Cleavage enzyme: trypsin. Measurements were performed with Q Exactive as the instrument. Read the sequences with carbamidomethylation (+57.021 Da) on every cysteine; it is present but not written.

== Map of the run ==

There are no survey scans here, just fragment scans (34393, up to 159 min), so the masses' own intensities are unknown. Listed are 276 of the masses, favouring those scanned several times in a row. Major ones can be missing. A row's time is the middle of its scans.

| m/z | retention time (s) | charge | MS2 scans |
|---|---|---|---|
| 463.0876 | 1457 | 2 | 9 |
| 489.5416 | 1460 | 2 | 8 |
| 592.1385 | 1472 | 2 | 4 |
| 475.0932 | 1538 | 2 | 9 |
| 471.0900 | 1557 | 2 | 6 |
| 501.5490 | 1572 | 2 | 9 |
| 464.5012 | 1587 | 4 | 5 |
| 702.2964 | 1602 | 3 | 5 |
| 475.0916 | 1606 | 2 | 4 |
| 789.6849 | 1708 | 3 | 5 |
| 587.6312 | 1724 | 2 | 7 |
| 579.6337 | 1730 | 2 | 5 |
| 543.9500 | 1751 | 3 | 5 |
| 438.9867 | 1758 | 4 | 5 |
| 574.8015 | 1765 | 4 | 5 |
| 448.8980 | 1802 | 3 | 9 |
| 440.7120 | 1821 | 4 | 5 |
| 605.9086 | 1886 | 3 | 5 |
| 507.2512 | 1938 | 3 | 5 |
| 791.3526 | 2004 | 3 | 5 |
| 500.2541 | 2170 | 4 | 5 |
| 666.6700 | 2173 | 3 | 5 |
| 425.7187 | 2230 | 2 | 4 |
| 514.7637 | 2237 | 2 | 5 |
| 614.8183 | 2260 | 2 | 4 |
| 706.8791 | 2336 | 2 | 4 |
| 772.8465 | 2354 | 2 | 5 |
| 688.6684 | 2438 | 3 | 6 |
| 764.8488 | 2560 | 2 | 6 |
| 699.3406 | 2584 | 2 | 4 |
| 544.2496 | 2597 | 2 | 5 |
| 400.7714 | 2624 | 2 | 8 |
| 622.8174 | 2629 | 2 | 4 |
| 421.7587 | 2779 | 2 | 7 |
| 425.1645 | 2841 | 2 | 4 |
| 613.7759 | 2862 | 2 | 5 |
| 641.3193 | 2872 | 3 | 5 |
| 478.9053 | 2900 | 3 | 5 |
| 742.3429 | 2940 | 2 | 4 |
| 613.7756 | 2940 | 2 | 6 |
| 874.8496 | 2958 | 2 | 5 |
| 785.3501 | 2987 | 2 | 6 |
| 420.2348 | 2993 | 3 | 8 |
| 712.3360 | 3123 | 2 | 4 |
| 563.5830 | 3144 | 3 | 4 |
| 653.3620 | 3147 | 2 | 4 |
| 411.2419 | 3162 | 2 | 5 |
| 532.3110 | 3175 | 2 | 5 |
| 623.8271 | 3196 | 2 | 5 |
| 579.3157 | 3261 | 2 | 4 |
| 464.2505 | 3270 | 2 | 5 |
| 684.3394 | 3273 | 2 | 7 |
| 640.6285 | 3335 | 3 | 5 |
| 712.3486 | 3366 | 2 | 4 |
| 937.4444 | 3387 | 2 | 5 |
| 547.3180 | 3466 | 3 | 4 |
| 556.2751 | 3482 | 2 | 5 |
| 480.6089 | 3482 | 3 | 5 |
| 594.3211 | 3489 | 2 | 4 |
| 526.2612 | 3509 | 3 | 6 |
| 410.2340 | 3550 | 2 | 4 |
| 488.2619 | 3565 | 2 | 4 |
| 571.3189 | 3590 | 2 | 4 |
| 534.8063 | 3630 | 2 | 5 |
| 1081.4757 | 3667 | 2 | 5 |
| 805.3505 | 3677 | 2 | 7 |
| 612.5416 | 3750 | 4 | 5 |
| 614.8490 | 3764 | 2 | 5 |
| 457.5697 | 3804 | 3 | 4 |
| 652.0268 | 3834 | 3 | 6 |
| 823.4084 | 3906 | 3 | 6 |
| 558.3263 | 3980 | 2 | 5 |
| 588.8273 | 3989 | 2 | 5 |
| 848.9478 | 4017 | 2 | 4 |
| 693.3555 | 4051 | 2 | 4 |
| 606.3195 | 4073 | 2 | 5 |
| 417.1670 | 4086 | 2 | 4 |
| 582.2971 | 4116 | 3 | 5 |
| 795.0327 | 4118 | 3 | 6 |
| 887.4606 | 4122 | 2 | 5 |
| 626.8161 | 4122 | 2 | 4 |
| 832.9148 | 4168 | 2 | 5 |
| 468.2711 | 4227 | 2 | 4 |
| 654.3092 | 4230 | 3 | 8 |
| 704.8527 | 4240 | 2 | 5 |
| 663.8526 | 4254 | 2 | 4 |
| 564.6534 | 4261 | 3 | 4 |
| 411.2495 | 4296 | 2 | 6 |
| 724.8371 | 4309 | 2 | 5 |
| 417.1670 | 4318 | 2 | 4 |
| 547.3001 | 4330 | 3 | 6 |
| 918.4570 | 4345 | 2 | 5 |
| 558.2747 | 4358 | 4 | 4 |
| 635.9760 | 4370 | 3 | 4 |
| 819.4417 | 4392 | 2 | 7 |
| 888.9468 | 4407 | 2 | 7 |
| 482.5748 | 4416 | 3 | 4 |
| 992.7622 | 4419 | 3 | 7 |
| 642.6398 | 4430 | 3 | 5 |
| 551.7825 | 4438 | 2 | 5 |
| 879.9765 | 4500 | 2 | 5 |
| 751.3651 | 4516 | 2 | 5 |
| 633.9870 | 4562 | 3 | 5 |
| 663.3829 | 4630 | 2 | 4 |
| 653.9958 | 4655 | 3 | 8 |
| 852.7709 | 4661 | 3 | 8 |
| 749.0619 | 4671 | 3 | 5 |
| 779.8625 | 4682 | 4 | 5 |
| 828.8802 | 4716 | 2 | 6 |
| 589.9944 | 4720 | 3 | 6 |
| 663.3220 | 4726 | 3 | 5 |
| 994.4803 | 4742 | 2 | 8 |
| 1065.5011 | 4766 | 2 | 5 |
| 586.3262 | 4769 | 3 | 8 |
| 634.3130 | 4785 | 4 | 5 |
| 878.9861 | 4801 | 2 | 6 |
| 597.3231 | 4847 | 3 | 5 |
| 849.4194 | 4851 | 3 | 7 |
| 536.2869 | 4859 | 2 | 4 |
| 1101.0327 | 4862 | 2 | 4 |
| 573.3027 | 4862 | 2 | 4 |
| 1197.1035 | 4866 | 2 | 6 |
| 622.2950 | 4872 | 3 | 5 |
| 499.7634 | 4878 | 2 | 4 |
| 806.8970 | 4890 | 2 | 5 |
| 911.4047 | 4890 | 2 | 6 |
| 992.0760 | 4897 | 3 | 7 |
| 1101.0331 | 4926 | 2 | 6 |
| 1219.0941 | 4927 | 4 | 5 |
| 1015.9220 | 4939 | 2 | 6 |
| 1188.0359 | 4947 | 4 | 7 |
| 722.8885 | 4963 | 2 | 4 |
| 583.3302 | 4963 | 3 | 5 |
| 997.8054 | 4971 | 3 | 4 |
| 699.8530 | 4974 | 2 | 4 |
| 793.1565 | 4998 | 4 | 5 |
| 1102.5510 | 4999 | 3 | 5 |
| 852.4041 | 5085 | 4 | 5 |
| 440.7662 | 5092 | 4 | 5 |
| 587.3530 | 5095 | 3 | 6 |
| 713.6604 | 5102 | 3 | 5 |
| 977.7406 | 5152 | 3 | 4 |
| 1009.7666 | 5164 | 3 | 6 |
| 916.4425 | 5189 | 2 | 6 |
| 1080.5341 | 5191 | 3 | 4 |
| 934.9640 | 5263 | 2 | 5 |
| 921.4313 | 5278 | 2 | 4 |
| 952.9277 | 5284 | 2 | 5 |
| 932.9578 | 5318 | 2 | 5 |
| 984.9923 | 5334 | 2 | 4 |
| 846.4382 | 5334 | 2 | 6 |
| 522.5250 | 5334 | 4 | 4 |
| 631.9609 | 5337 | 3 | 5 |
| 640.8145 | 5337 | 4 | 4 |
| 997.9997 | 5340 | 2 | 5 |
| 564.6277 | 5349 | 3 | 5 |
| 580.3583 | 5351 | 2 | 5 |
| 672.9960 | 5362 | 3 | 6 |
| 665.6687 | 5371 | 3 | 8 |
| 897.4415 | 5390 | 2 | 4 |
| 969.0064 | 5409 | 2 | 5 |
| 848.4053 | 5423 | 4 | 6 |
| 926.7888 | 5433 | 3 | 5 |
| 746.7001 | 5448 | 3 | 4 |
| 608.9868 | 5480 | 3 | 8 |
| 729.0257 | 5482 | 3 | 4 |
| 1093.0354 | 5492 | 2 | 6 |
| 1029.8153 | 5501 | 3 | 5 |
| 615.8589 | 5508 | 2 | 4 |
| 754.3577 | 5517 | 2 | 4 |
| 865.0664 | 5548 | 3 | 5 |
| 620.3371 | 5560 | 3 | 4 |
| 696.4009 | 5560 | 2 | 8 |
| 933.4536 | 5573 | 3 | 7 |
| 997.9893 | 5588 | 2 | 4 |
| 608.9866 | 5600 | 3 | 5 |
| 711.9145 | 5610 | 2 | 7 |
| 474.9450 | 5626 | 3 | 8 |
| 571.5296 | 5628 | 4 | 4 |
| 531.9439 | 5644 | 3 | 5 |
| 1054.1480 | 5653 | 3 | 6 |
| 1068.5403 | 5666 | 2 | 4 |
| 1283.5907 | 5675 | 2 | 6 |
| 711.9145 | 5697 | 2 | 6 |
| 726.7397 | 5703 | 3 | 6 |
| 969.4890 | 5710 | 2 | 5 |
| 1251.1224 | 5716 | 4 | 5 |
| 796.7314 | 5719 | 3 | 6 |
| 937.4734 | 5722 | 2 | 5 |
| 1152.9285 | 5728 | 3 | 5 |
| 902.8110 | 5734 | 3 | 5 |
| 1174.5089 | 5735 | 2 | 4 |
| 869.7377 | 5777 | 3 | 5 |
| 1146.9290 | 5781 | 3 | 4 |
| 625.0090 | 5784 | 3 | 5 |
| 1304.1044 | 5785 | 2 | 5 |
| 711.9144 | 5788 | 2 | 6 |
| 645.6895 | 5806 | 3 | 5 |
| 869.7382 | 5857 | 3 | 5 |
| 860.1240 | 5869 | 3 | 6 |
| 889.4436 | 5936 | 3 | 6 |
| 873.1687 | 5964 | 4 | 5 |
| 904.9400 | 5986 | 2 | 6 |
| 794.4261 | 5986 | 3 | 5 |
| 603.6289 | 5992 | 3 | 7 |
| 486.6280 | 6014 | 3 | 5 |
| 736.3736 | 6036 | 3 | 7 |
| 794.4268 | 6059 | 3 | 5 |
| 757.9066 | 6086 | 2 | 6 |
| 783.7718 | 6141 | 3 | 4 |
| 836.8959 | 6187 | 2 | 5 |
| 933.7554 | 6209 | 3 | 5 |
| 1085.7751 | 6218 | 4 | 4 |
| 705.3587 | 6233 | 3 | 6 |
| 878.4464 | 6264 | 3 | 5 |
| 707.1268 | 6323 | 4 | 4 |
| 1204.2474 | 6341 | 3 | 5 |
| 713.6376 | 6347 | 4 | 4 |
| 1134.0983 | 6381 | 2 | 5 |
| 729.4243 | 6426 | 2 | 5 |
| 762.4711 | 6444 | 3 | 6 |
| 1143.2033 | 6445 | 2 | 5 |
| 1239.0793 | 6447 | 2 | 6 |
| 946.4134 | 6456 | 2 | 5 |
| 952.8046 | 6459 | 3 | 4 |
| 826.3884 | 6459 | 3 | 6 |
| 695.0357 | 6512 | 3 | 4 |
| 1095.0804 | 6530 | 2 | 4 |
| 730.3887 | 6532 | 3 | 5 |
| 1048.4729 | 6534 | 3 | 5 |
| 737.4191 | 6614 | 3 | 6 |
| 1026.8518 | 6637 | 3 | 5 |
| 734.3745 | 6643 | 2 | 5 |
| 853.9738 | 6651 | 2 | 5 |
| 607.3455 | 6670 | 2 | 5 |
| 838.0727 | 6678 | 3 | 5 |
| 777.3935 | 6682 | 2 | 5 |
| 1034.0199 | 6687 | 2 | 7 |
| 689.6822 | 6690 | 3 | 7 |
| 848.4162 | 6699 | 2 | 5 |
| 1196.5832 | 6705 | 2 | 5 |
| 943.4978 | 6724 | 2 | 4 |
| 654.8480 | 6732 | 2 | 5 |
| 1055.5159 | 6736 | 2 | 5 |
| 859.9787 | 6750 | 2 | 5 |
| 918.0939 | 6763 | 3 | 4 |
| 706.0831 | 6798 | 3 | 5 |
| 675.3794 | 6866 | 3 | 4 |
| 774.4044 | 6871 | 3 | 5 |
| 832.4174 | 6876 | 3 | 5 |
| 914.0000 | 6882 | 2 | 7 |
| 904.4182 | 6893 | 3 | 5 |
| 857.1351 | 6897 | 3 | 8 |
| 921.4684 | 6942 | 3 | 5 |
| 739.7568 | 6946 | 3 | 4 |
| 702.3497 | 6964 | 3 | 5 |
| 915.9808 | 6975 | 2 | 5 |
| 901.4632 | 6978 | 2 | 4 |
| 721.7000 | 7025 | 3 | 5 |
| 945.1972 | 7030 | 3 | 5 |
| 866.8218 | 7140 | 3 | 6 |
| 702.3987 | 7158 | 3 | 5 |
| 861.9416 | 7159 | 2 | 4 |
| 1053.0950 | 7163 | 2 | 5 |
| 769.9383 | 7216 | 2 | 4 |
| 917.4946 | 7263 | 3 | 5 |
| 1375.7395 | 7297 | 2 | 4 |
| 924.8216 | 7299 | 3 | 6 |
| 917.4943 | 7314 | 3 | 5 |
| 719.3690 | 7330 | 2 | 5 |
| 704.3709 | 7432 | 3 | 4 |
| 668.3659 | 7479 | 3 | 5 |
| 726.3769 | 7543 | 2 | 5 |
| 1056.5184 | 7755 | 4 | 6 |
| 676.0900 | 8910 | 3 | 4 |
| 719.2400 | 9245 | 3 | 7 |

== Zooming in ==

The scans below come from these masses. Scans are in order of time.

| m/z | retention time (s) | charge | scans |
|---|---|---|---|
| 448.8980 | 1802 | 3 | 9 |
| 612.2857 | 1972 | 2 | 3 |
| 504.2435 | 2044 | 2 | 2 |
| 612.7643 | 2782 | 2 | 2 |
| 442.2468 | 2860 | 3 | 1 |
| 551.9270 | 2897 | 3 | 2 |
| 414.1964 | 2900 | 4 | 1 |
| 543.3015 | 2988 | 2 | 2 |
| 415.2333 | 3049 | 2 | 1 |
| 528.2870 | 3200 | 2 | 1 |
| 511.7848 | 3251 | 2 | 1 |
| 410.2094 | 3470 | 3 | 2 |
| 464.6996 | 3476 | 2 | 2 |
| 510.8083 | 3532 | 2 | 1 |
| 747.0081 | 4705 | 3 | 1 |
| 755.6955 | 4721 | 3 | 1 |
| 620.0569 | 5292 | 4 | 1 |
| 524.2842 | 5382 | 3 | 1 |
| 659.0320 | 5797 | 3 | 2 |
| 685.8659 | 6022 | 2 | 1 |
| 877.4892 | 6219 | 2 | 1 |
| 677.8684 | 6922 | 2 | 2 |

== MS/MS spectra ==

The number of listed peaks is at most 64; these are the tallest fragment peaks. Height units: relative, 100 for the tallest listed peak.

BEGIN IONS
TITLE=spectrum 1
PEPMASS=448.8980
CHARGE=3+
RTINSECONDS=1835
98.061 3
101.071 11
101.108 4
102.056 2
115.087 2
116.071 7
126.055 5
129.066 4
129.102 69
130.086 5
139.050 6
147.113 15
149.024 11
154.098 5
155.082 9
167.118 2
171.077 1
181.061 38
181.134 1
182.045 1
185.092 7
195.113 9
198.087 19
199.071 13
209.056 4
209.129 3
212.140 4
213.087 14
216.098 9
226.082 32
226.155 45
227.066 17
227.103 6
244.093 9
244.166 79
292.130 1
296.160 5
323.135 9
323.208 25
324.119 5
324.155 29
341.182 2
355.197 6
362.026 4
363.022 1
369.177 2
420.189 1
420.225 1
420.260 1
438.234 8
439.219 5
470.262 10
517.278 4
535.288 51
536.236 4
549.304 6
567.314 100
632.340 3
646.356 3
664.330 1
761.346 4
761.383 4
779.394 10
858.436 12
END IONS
Marked peaks: -
Interpretation: no reliable match

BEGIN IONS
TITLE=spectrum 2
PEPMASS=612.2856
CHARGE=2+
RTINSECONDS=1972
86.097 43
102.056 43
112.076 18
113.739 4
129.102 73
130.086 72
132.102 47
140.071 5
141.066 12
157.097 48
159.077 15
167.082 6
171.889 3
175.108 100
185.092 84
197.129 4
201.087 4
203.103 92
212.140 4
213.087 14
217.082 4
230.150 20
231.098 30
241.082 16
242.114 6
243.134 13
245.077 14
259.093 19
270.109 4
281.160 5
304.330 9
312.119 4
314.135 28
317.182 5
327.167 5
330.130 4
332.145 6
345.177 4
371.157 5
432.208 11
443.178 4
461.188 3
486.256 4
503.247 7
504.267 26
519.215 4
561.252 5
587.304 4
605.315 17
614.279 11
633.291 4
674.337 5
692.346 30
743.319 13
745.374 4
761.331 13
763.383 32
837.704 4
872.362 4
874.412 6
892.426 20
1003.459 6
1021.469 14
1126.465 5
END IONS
Marked peaks:
ion	m/z
y1	132.10
y4	504.27
y5	605.32
y6	692.35
y7	763.38
y8	892.43
y9	1021.47
b2	203.10
b3	332.15
b4	461.19
y2-H2O	243.13
y4-H2O	486.26
y5-H2O	587.30
y6-H2O	674.34
y7-H2O	745.37
y8-H2O	874.41
y9-H2O	1003.46
b2-H2O	185.09
b3-H2O	314.14
b4-H2O	443.18
a2	175.11
int(AS-H2O)	141.07
int(AS)	159.08
int(EA)	201.09
int(TK-H2O)	212.14
int(TE-H2O)	213.09
int(DE-CO)	217.08
int(TK)	230.15
int(TE)	231.10
int(EE-H2O)	241.08
int(DE)	245.08
int(EE)	259.09
int(EEA-H2O)	312.12
int(STK)	317.18
int(TKD-H2O)	327.17
int(EEA)	330.13
int(TKD)	345.18
int(STKD)	432.21
imm(L/I)	86.10
imm(E)	102.06
Interpretation: TTEEASTKDEL (0.99)

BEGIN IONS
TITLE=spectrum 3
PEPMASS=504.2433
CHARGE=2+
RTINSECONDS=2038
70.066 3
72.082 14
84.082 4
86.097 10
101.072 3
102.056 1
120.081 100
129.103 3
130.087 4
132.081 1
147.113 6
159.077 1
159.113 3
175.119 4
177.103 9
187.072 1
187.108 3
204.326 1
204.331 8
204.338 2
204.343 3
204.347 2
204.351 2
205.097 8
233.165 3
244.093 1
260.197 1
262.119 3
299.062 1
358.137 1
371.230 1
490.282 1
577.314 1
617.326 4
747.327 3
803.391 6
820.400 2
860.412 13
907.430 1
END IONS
Marked peaks:
ion	m/z
y1	147.11
y2	260.20
y5	617.33
y7	803.39
y8	860.41
b2	205.10
b3	262.12
y1-H2O	129.10
y1-NH3	130.09
y3-NH3	371.23
a2	177.10
int(GE-CO)	159.08
int(GE)	187.07
int(EN)	244.09
int(NDQ)	358.14
imm(K-NH3)	84.08
imm(L/I)	86.10
imm(Q)	101.07
imm(E)	102.06
imm(F)	120.08
Interpretation: FGGENDQLK (0.99)

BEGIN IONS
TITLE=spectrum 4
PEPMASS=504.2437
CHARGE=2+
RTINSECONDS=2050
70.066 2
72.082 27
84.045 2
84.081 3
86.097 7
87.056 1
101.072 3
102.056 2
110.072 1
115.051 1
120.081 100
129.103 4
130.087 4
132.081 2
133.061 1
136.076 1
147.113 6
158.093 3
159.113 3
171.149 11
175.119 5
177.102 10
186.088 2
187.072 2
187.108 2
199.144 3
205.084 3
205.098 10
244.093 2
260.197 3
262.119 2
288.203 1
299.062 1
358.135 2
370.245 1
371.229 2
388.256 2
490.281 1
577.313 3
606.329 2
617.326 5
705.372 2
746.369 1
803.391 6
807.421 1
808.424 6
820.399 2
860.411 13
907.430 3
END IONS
Same precursor as scan 3 and at about the same time. The peaks in common include that scan's b2, b3, y1, y2, y5, y7 and y8.
Marked peaks:
ion	m/z
y1	147.11
y2	260.20
y3	388.26
y5	617.33
y6	746.37
y7	803.39
y8	860.41
b2	205.10
b3	262.12
y1-H2O	129.10
y1-NH3	130.09
y3-H2O	370.25
y3-NH3	371.23
a2	177.10
int(GG)	115.05
int(GE)	187.07
int(EN)	244.09
int(NDQ)	358.14
imm(E-H2O)	84.05
imm(K-NH3)	84.08
imm(L/I)	86.10
imm(N)	87.06
imm(Q)	101.07
imm(E)	102.06
imm(F)	120.08
Interpretation: FGGENDQLK (0.99)

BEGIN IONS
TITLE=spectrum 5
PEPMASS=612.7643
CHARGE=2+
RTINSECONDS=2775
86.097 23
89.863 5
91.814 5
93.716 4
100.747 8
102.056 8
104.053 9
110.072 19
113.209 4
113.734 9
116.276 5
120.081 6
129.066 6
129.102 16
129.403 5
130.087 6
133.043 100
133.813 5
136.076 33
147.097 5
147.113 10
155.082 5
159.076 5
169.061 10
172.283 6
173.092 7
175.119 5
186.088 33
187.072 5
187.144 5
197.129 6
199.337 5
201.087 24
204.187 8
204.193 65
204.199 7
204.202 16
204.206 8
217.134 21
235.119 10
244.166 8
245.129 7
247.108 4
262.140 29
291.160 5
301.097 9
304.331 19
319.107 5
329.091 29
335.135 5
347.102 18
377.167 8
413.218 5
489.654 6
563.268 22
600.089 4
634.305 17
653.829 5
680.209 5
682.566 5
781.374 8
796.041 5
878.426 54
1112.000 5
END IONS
Marked peaks:
ion	m/z
y1	147.11
y2	262.14
y3	377.17
y5	563.27
y6	634.31
y7	781.37
y8	878.43
b2	187.07
b3	347.10
y1-H2O	129.10
y1-NH3	130.09
b2-H2O	169.06
b3-H2O	329.09
a1	102.06
a2	159.08
a3	319.11
imm(F)	120.08
imm(C(cam))	133.04
Interpretation: EGCPFASVDDK (0.99)

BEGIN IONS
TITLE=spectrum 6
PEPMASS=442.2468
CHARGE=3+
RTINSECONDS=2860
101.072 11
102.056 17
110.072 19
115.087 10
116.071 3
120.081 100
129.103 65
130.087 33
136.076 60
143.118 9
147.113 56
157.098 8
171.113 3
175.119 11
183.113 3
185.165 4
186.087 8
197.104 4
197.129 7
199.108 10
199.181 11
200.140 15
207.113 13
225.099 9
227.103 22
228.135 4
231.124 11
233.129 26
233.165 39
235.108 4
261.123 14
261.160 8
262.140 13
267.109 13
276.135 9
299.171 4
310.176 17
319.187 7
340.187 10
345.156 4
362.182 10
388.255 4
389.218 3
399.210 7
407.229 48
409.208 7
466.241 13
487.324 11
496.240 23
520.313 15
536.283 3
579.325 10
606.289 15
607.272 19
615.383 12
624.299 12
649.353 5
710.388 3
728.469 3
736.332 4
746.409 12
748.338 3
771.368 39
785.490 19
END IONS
Marked peaks:
ion	m/z
y1	147.11
y2	310.18
y3	407.23
y4	520.31
y5	649.35
y6	746.41
b2	200.14
b4	466.24
b5	579.33
y1-H2O	129.10
y1-NH3	130.09
y3-H2O	389.22
b2-NH3	183.11
b3-H2O	319.19
int(ELP)	340.19
imm(E)	102.06
imm(H)	110.07
imm(Y)	136.08
Interpretation: AKHELPELPYK (0.99)

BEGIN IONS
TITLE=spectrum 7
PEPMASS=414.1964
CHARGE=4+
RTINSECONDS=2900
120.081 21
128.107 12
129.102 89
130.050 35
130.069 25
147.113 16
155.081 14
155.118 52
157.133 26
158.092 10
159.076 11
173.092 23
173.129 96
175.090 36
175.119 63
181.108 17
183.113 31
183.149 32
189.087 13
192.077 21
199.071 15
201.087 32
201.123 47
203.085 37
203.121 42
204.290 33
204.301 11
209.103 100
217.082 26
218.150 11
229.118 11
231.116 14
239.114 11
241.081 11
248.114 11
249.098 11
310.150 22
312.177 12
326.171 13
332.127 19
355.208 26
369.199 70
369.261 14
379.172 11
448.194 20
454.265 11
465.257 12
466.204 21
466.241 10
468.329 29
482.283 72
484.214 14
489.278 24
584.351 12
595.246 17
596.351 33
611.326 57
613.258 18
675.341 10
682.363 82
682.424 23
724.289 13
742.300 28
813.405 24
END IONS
Marked peaks:
ion	m/z
y1	175.12
y2	312.18
y3	369.20
y4	482.28
y5	611.33
y6	682.36
y7	813.41
b2	209.10
b3	310.15
b5	484.21
b6	613.26
b7	742.30
y1-NH3	158.09
y4-NH3	465.26
b4-H2O	379.17
b5-H2O	466.20
b6-H2O	595.25
b7-H2O	724.29
a2	181.11
int(MAE)	332.13
Interpretation: AHTSSEEVMAELGHR (0.99)

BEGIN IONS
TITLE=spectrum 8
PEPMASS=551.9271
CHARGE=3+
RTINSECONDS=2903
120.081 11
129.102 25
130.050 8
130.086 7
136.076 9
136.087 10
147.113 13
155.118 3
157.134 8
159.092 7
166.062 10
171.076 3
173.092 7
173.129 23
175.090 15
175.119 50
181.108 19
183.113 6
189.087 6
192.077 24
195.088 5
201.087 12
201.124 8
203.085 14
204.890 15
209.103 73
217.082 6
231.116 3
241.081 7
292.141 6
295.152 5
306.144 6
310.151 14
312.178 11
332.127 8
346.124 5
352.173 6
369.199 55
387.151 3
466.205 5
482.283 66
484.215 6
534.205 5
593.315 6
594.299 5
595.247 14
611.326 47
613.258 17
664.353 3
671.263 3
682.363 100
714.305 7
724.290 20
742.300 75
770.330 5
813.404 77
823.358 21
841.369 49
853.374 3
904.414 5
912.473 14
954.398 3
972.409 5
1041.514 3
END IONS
Same neutral mass as scan 7, at another charge and at about the same time. Shared peaks include that scan's b7, y1, y2, y3, y4, y5, y6 and y7.
Marked peaks:
ion	m/z
y1	175.12
y2	312.18
y3	369.20
y4	482.28
y5	611.33
y6	682.36
y7	813.40
y8	912.47
y9	1041.51
b2	209.10
b3	310.15
b5	484.22
b6	613.26
b7	742.30
b8	841.37
b9	972.41
y2-NH3	295.15
y3-NH3	352.17
y5-H2O	593.32
y5-NH3	594.30
y6-H2O	664.35
b3-H2O	292.14
b5-H2O	466.21
b6-H2O	595.25
b7-H2O	724.29
b8-H2O	823.36
b9-H2O	954.40
a2	181.11
a7	714.31
int(TS-H2O)	171.08
int(AE-CO)	173.09
int(MA-CO)	175.09
int(TS)	189.09
int(GH)	195.09
int(AE)	201.09
int(MA)	203.09
int(SE)	217.08
int(VM)	231.12
int(MAE)	332.13
int(SEE)	346.12
Interpretation: AHTSSEEVMAELGHR (0.99)

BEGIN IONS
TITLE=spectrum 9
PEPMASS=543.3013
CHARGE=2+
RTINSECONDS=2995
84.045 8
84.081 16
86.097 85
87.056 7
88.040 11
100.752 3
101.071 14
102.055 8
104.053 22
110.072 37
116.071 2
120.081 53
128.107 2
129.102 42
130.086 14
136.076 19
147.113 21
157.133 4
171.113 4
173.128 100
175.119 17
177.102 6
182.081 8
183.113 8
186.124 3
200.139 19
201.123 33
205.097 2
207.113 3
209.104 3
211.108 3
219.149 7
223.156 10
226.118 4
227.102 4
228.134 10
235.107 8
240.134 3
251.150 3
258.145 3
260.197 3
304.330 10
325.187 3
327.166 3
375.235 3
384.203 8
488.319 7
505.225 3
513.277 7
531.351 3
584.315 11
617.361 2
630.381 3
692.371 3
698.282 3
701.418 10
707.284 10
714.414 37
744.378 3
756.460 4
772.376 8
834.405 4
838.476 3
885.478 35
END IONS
Marked peaks:
ion	m/z
y1	175.12
y3	375.24
y4	488.32
y5	617.36
y6	714.41
y8	885.48
b2	201.12
b3	258.15
b2-H2O	183.11
b3-H2O	240.13
a2	173.13
int(PE)	227.10
imm(E-H2O)	84.05
imm(L/I)	86.10
imm(N)	87.06
imm(E)	102.06
Interpretation: TVGNPEISLR (0.99)

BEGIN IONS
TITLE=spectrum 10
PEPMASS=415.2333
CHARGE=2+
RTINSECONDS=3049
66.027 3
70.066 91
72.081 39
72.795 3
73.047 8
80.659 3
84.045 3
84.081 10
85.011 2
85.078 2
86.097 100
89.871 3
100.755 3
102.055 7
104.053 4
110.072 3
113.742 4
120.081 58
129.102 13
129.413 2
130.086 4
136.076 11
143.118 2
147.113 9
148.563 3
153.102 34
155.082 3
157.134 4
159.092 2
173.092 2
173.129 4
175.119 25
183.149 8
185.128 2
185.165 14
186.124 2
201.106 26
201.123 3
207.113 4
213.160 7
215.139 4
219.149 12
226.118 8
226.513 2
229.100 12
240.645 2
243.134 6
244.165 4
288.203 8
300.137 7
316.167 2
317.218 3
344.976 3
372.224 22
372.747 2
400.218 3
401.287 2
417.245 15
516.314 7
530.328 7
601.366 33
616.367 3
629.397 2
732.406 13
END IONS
Marked peaks:
ion	m/z
y1	175.12
y3	417.25
y4	530.33
y5	601.37
y6	732.41
b2	229.10
b3	300.14
y3-NH3	400.22
a2	201.11
int(AI-CO)	157.13
int(AI)	185.13
int(LE-CO)	215.14
int(LE)	243.13
int(MAI)	316.17
imm(P)	70.07
imm(E-H2O)	84.05
imm(L/I)	86.10
imm(E)	102.06
imm(M)	104.05
Interpretation: PMAILER (0.95)

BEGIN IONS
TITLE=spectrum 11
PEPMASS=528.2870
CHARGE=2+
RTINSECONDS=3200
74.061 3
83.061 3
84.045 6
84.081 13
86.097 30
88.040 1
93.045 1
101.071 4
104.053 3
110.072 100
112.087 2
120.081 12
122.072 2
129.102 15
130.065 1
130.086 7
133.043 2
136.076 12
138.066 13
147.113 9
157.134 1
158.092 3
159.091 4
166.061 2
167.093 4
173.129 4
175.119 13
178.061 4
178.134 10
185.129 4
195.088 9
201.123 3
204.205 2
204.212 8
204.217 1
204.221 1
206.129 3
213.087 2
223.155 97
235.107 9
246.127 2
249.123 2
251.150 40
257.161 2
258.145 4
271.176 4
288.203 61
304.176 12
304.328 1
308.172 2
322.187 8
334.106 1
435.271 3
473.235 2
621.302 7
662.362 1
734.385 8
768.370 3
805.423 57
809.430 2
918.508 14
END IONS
Marked peaks:
ion	m/z
y1	175.12
y2	288.20
y5	621.30
y6	734.39
y7	805.42
y8	918.51
b2	251.15
b3	322.19
b4	435.27
b7	768.37
y1-NH3	158.09
y2-NH3	271.18
y4-NH3	473.24
b3-H2O	304.18
a2	223.16
int(IA-CO)	157.13
int(IA)	185.13
int(MSD)	334.11
imm(L/I)	86.10
imm(D)	88.04
imm(M)	104.05
imm(H)	110.07
imm(R-NH3)	112.09
Interpretation: HIAIMSDLR (0.99)

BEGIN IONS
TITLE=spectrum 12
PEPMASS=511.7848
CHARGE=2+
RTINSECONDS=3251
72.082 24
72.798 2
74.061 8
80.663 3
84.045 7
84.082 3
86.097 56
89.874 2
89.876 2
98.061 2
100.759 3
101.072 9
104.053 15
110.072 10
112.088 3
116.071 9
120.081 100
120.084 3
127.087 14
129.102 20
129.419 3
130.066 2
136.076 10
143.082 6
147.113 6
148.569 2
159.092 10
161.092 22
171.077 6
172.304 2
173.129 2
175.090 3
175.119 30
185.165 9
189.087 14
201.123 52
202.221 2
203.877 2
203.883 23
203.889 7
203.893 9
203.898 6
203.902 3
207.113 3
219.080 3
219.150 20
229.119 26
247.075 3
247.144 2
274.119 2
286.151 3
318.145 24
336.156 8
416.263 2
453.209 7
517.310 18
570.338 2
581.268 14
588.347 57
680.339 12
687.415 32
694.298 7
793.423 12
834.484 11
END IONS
Marked peaks:
ion	m/z
y1	175.12
y3	416.26
y4	517.31
y5	588.35
y6	687.42
y7	834.48
b2	189.09
b3	336.16
y2-NH3	286.15
y5-H2O	570.34
b2-H2O	171.08
b3-H2O	318.15
a1	74.06
a2	161.09
int(FV-CO)	219.15
int(FV)	247.14
imm(V)	72.08
imm(Q-NH3)	84.05
imm(L/I)	86.10
imm(Q)	101.07
imm(R-NH3)	112.09
imm(F)	120.08
Interpretation: TSFVATLQR (0.99)
Probable co-eluting peptide: DILVQYDR, charge 2, m/z 511.27; its peaks: b2 229.12, y3 453.21, y4 581.27, y5 680.34, y6 793.42

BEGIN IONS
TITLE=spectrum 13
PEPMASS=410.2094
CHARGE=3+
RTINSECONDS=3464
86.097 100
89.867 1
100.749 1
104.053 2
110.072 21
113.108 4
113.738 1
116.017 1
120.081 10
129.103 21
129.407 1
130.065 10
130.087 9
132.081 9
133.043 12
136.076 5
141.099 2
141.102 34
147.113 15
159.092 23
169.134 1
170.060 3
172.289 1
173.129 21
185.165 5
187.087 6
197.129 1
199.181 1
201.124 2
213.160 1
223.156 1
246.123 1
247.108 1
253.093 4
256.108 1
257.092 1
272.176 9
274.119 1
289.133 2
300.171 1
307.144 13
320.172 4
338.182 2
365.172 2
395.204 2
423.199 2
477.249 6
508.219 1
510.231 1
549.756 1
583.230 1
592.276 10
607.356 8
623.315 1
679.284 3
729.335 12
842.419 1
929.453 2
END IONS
Marked peaks:
ion	m/z
y1	147.11
y2	307.14
y4	477.25
y5	592.28
y6	729.34
y6++	365.17
y7	842.42
y8	929.45
b2	300.17
y1-H2O	129.10
y1-NH3	130.09
y2-H2O	289.13
y9-NH3++	549.76
a2	272.18
int(SI-CO)	173.13
int(SI)	201.12
int(WS-CO)	246.12
int(HD)	253.09
int(WS-H2O)	256.11
int(WS)	274.12
int(SIH-H2O)	320.17
int(SIH)	338.18
int(IHDG)	423.20
imm(L/I)	86.10
imm(H)	110.07
imm(C(cam))	133.04
imm(W)	159.09
Interpretation: LWSIHDGICK (0.98)

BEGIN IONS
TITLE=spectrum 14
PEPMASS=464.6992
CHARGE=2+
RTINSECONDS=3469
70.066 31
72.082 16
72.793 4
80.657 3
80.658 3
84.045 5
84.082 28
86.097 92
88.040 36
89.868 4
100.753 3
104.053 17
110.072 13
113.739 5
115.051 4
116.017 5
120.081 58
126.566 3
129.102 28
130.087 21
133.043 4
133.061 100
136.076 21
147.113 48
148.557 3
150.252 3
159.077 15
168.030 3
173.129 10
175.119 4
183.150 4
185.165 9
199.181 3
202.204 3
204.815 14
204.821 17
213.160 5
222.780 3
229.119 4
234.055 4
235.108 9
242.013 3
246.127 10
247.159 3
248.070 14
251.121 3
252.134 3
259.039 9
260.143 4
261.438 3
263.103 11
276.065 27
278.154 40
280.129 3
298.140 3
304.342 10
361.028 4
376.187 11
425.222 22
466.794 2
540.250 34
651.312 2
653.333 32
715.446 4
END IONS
Marked peaks:
ion	m/z
y1	147.11
y2	278.15
y3	425.22
y4	540.25
y5	653.33
b2	276.07
y1-H2O	129.10
y1-NH3	130.09
y2-H2O	260.14
a1	88.04
a2	248.07
int(ID)	229.12
int(DF-CO)	235.11
int(DF)	263.10
int(IDF)	376.19
imm(K-NH3)	84.08
imm(L/I)	86.10
imm(M)	104.05
imm(F)	120.08
imm(C(cam))	133.04
Interpretation: DCIDFMK (0.98)

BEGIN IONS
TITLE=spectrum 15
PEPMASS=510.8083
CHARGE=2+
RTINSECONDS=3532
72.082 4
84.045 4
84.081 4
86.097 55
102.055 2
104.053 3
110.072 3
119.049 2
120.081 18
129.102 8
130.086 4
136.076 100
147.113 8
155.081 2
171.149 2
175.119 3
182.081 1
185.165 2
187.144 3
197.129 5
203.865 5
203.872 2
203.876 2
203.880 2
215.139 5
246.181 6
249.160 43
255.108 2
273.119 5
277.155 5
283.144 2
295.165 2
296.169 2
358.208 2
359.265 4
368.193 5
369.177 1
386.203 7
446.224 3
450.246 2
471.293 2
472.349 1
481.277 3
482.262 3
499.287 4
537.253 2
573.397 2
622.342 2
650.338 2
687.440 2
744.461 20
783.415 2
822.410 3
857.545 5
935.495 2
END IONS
Marked peaks:
ion	m/z
y1	147.11
y2	246.18
y3	359.27
y4	472.35
y5	573.40
y6	687.44
y7	744.46
y8	857.55
b2	277.16
y1-H2O	129.10
y1-NH3	130.09
a2	249.16
int(TL-CO)	187.14
int(TL-H2O)	197.13
int(TL)	215.14
int(GNT-H2O)	255.11
int(GNT)	273.12
int(LGNT)	386.20
imm(V)	72.08
imm(K-NH3)	84.08
imm(L/I)	86.10
imm(Y)	136.08
Interpretation: YLGNTLIVK (0.99)

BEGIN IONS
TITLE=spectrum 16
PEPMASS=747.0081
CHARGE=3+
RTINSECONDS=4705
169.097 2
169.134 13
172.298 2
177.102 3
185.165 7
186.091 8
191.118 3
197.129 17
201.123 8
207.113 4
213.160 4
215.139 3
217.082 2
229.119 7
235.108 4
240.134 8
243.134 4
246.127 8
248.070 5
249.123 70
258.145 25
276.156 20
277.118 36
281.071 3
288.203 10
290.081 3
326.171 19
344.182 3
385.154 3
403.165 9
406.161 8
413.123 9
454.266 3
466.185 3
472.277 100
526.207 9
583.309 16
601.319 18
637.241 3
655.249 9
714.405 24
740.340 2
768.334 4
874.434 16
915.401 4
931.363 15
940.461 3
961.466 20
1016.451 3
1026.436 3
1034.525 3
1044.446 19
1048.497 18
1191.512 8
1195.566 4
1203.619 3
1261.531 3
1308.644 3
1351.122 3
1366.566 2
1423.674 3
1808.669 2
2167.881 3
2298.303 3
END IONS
Marked peaks:
ion	m/z
y2	276.16
y4	472.28
y5	601.32
y6	714.41
y7	874.43
y8	961.47
y9	1048.50
y10	1195.57
y11	1308.64
y12	1423.67
b2	277.12
b3	406.16
b7	931.36
b7++	466.19
b8	1044.45
b9	1191.51
y2-H2O	258.15
y4-H2O	454.27
y5-H2O	583.31
b8-H2O	1026.44
a2	249.12
a8	1016.45
int(PV-CO)	169.13
int(PV)	197.13
int(DL-CO)	201.12
int(FS-CO)	207.11
int(EL-CO)	215.14
int(DL)	229.12
int(FS)	235.11
int(EL)	243.13
int(SC)	248.07
int(EPV)	326.17
int(ELC-H2O)	385.15
int(ELC)	403.17
int(CHD)	413.12
int(LCHD)	526.21
Interpretation: FEELCHDLFSSCLEPVEK (0.99)

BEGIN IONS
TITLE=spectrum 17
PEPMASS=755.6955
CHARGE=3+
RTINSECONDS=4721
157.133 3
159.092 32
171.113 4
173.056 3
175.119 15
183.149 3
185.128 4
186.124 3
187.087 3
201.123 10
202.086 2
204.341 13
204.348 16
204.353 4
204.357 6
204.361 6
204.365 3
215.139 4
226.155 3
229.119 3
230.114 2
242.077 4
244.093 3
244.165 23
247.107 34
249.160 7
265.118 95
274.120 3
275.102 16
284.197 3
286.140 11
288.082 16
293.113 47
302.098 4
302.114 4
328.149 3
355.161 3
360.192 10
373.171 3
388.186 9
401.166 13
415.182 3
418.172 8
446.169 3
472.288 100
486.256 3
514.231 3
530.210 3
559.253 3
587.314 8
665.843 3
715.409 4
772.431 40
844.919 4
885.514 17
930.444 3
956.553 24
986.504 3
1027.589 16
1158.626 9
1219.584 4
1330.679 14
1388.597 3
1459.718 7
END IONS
Marked peaks:
ion	m/z
y1	175.12
y4	472.29
y5	587.31
y6	715.41
y7	772.43
y8	885.51
y9	956.55
y10	1027.59
y11	1158.63
y13	1330.68
y13++	665.84
y14	1459.72
y18++	930.44
b2	293.11
b2-H2O	275.10
b3-H2O	388.19
a2	265.12
int(AI-CO)	157.13
int(IG)	171.11
int(GD)	173.06
int(AI)	185.13
int(GK)	186.12
int(VT)	201.12
int(DL)	229.12
int(MAA)	274.12
int(IGD)	286.14
int(GDD)	288.08
int(EGD)	302.10
int(IGDD)	401.17
int(DLEG)	415.18
Interpretation: EYIGDDLEGDMAAIGKDPVTR (0.99)

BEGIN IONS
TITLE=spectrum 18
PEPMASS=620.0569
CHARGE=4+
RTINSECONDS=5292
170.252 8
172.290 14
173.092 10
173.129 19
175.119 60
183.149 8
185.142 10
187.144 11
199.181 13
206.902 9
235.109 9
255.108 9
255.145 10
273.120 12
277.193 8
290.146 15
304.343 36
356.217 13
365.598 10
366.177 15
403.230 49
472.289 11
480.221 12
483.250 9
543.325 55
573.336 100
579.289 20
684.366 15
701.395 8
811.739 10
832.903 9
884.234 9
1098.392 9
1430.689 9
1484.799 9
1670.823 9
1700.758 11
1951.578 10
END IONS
Marked peaks:
ion	m/z
y1	175.12
y2	290.15
y3	403.23
y5	573.34
y6	701.40
b3	366.18
b4	480.22
b5	579.29
y2-NH3	273.12
y6-NH3	684.37
int(AT)	173.09
Interpretation: DIHNVYGFYQHMATVQGLIDR (0.90)

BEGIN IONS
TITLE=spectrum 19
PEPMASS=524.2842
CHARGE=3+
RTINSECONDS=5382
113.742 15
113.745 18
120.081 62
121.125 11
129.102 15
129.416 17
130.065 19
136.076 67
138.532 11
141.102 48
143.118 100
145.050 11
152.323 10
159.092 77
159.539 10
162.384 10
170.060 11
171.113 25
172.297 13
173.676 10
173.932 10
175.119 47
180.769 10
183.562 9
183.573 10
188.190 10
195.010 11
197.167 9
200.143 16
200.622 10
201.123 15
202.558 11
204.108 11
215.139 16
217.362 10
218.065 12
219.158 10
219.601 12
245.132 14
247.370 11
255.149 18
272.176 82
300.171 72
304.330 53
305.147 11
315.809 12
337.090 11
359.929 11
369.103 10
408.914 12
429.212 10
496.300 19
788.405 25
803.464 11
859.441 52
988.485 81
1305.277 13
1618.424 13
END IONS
Marked peaks:
ion	m/z
y1	175.12
y4	496.30
y6	788.41
y7	859.44
y8	988.49
b2	171.11
a2	143.12
int(WLE)	429.21
imm(Y)	136.08
imm(W)	159.09
Interpretation: GLIWLEAYEAHLR (0.99)

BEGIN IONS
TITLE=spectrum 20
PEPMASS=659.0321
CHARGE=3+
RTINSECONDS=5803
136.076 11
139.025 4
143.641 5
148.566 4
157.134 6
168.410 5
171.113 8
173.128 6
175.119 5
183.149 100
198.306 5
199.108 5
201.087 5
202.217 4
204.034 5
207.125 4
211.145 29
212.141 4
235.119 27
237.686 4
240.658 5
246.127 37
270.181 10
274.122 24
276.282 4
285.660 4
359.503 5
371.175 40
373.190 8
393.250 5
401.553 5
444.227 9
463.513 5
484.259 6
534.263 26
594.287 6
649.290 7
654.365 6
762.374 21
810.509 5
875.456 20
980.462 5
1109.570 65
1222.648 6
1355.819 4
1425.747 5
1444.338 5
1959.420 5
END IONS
Marked peaks:
ion	m/z
y1	175.12
y6	534.26
y7	649.29
y8	762.37
y9	875.46
y11	1109.57
y12	1222.65
b2	211.15
b3	371.18
b4	484.26
b6	654.37
a2	183.15
int(VA)	171.11
int(PH-CO)	207.13
int(PH)	235.12
int(IC-CO)	246.13
int(VAV)	270.18
int(IC)	274.12
int(CIV)	373.19
int(CIVA)	444.23
Interpretation: PICIVAVLPHILDSGASGR (0.99)

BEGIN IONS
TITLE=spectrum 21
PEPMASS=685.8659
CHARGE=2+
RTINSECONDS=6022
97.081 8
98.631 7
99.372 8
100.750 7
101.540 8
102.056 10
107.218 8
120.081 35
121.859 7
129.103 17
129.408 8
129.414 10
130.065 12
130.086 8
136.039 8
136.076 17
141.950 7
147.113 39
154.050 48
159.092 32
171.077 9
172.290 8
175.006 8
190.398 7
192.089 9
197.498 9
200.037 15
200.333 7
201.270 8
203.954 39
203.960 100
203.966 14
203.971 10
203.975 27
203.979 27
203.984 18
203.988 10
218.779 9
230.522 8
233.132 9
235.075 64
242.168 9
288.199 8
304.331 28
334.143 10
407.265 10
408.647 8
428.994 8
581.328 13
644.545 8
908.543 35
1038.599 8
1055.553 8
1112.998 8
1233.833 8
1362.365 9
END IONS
Marked peaks:
ion	m/z
y1	147.11
y3	407.27
y5	581.33
y8	908.54
b2	235.08
b3	334.14
y1-H2O	129.10
y1-NH3	130.09
b2-CH4SO	171.08
imm(E)	102.06
imm(F)	120.08
Interpretation: SM(ox)VETLLSSFLK (0.99)

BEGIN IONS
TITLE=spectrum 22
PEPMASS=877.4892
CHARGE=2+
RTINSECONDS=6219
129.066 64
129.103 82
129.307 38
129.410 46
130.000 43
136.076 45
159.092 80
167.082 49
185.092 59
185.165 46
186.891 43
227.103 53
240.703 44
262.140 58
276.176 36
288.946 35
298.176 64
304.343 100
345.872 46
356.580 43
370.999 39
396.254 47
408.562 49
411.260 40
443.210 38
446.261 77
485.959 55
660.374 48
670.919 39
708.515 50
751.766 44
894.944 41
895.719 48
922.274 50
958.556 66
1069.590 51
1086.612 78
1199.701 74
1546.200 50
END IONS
Marked peaks:
ion	m/z
y2	262.14
y4	446.26
y9	958.56
y10	1086.61
y11	1199.70
b2	129.07
y1-H2O	129.10
y10-NH3	1069.59
int(PSL)	298.18
int(PSLL)	411.26
Interpretation: GAEPSLLQSLALQLADK (0.90)

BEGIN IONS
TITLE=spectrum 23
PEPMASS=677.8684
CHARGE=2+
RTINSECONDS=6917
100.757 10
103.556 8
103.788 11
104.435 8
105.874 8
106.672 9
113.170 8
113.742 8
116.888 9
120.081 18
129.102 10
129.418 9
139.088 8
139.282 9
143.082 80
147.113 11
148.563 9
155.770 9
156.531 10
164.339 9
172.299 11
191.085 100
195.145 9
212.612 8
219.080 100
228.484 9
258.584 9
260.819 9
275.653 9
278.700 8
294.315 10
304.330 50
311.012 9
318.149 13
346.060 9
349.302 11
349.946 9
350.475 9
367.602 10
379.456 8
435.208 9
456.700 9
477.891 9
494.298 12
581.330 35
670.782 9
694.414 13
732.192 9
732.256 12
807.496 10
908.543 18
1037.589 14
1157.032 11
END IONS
Compared with scan 21, the neutral mass is about 16.00 Da lighter. Recurring here: scan 21's y1, y5 and y8. Shifted by that mass: scan 21's b2 to 219.08, b3 to 318.15.
Marked peaks:
ion	m/z
y1	147.11
y4	494.30
y5	581.33
y6	694.41
y7	807.50
y8	908.54
y9	1037.59
b2	219.08
b3	318.15
y1-H2O	129.10
a2	191.09
imm(F)	120.08
Interpretation: SMVETLLSSFLK (0.99)

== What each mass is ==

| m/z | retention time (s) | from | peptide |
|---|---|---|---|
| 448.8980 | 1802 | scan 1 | unknown |
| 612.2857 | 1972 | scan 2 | TTEEASTKDEL |
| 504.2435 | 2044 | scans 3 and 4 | FGGENDQLK |
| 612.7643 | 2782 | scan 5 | EGCPFASVDDK |
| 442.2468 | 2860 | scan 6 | AKHELPELPYK |
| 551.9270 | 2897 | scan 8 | AHTSSEEVMAELGHR |
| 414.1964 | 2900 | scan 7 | AHTSSEEVMAELGHR |
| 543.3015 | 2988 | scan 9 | TVGNPEISLR |
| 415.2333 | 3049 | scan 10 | PMAILER |
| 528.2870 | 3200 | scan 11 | HIAIMSDLR |
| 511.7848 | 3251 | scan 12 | TSFVATLQR |
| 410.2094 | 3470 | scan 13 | LWSIHDGICK |
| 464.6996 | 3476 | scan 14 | DCIDFMK |
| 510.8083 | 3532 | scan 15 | YLGNTLIVK |
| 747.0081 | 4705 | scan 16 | FEELCHDLFSSCLEPVEK |
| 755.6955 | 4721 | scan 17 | EYIGDDLEGDMAAIGKDPVTR |
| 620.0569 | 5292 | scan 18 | DIHNVYGFYQHMATVQGLIDR |
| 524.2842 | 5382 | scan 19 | GLIWLEAYEAHLR |
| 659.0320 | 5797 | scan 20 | PICIVAVLPHILDSGASGR |
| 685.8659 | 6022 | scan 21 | SM(ox)VETLLSSFLK |
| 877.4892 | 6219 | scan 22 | GAEPSLLQSLALQLADK |
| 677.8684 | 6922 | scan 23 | SMVETLLSSFLK |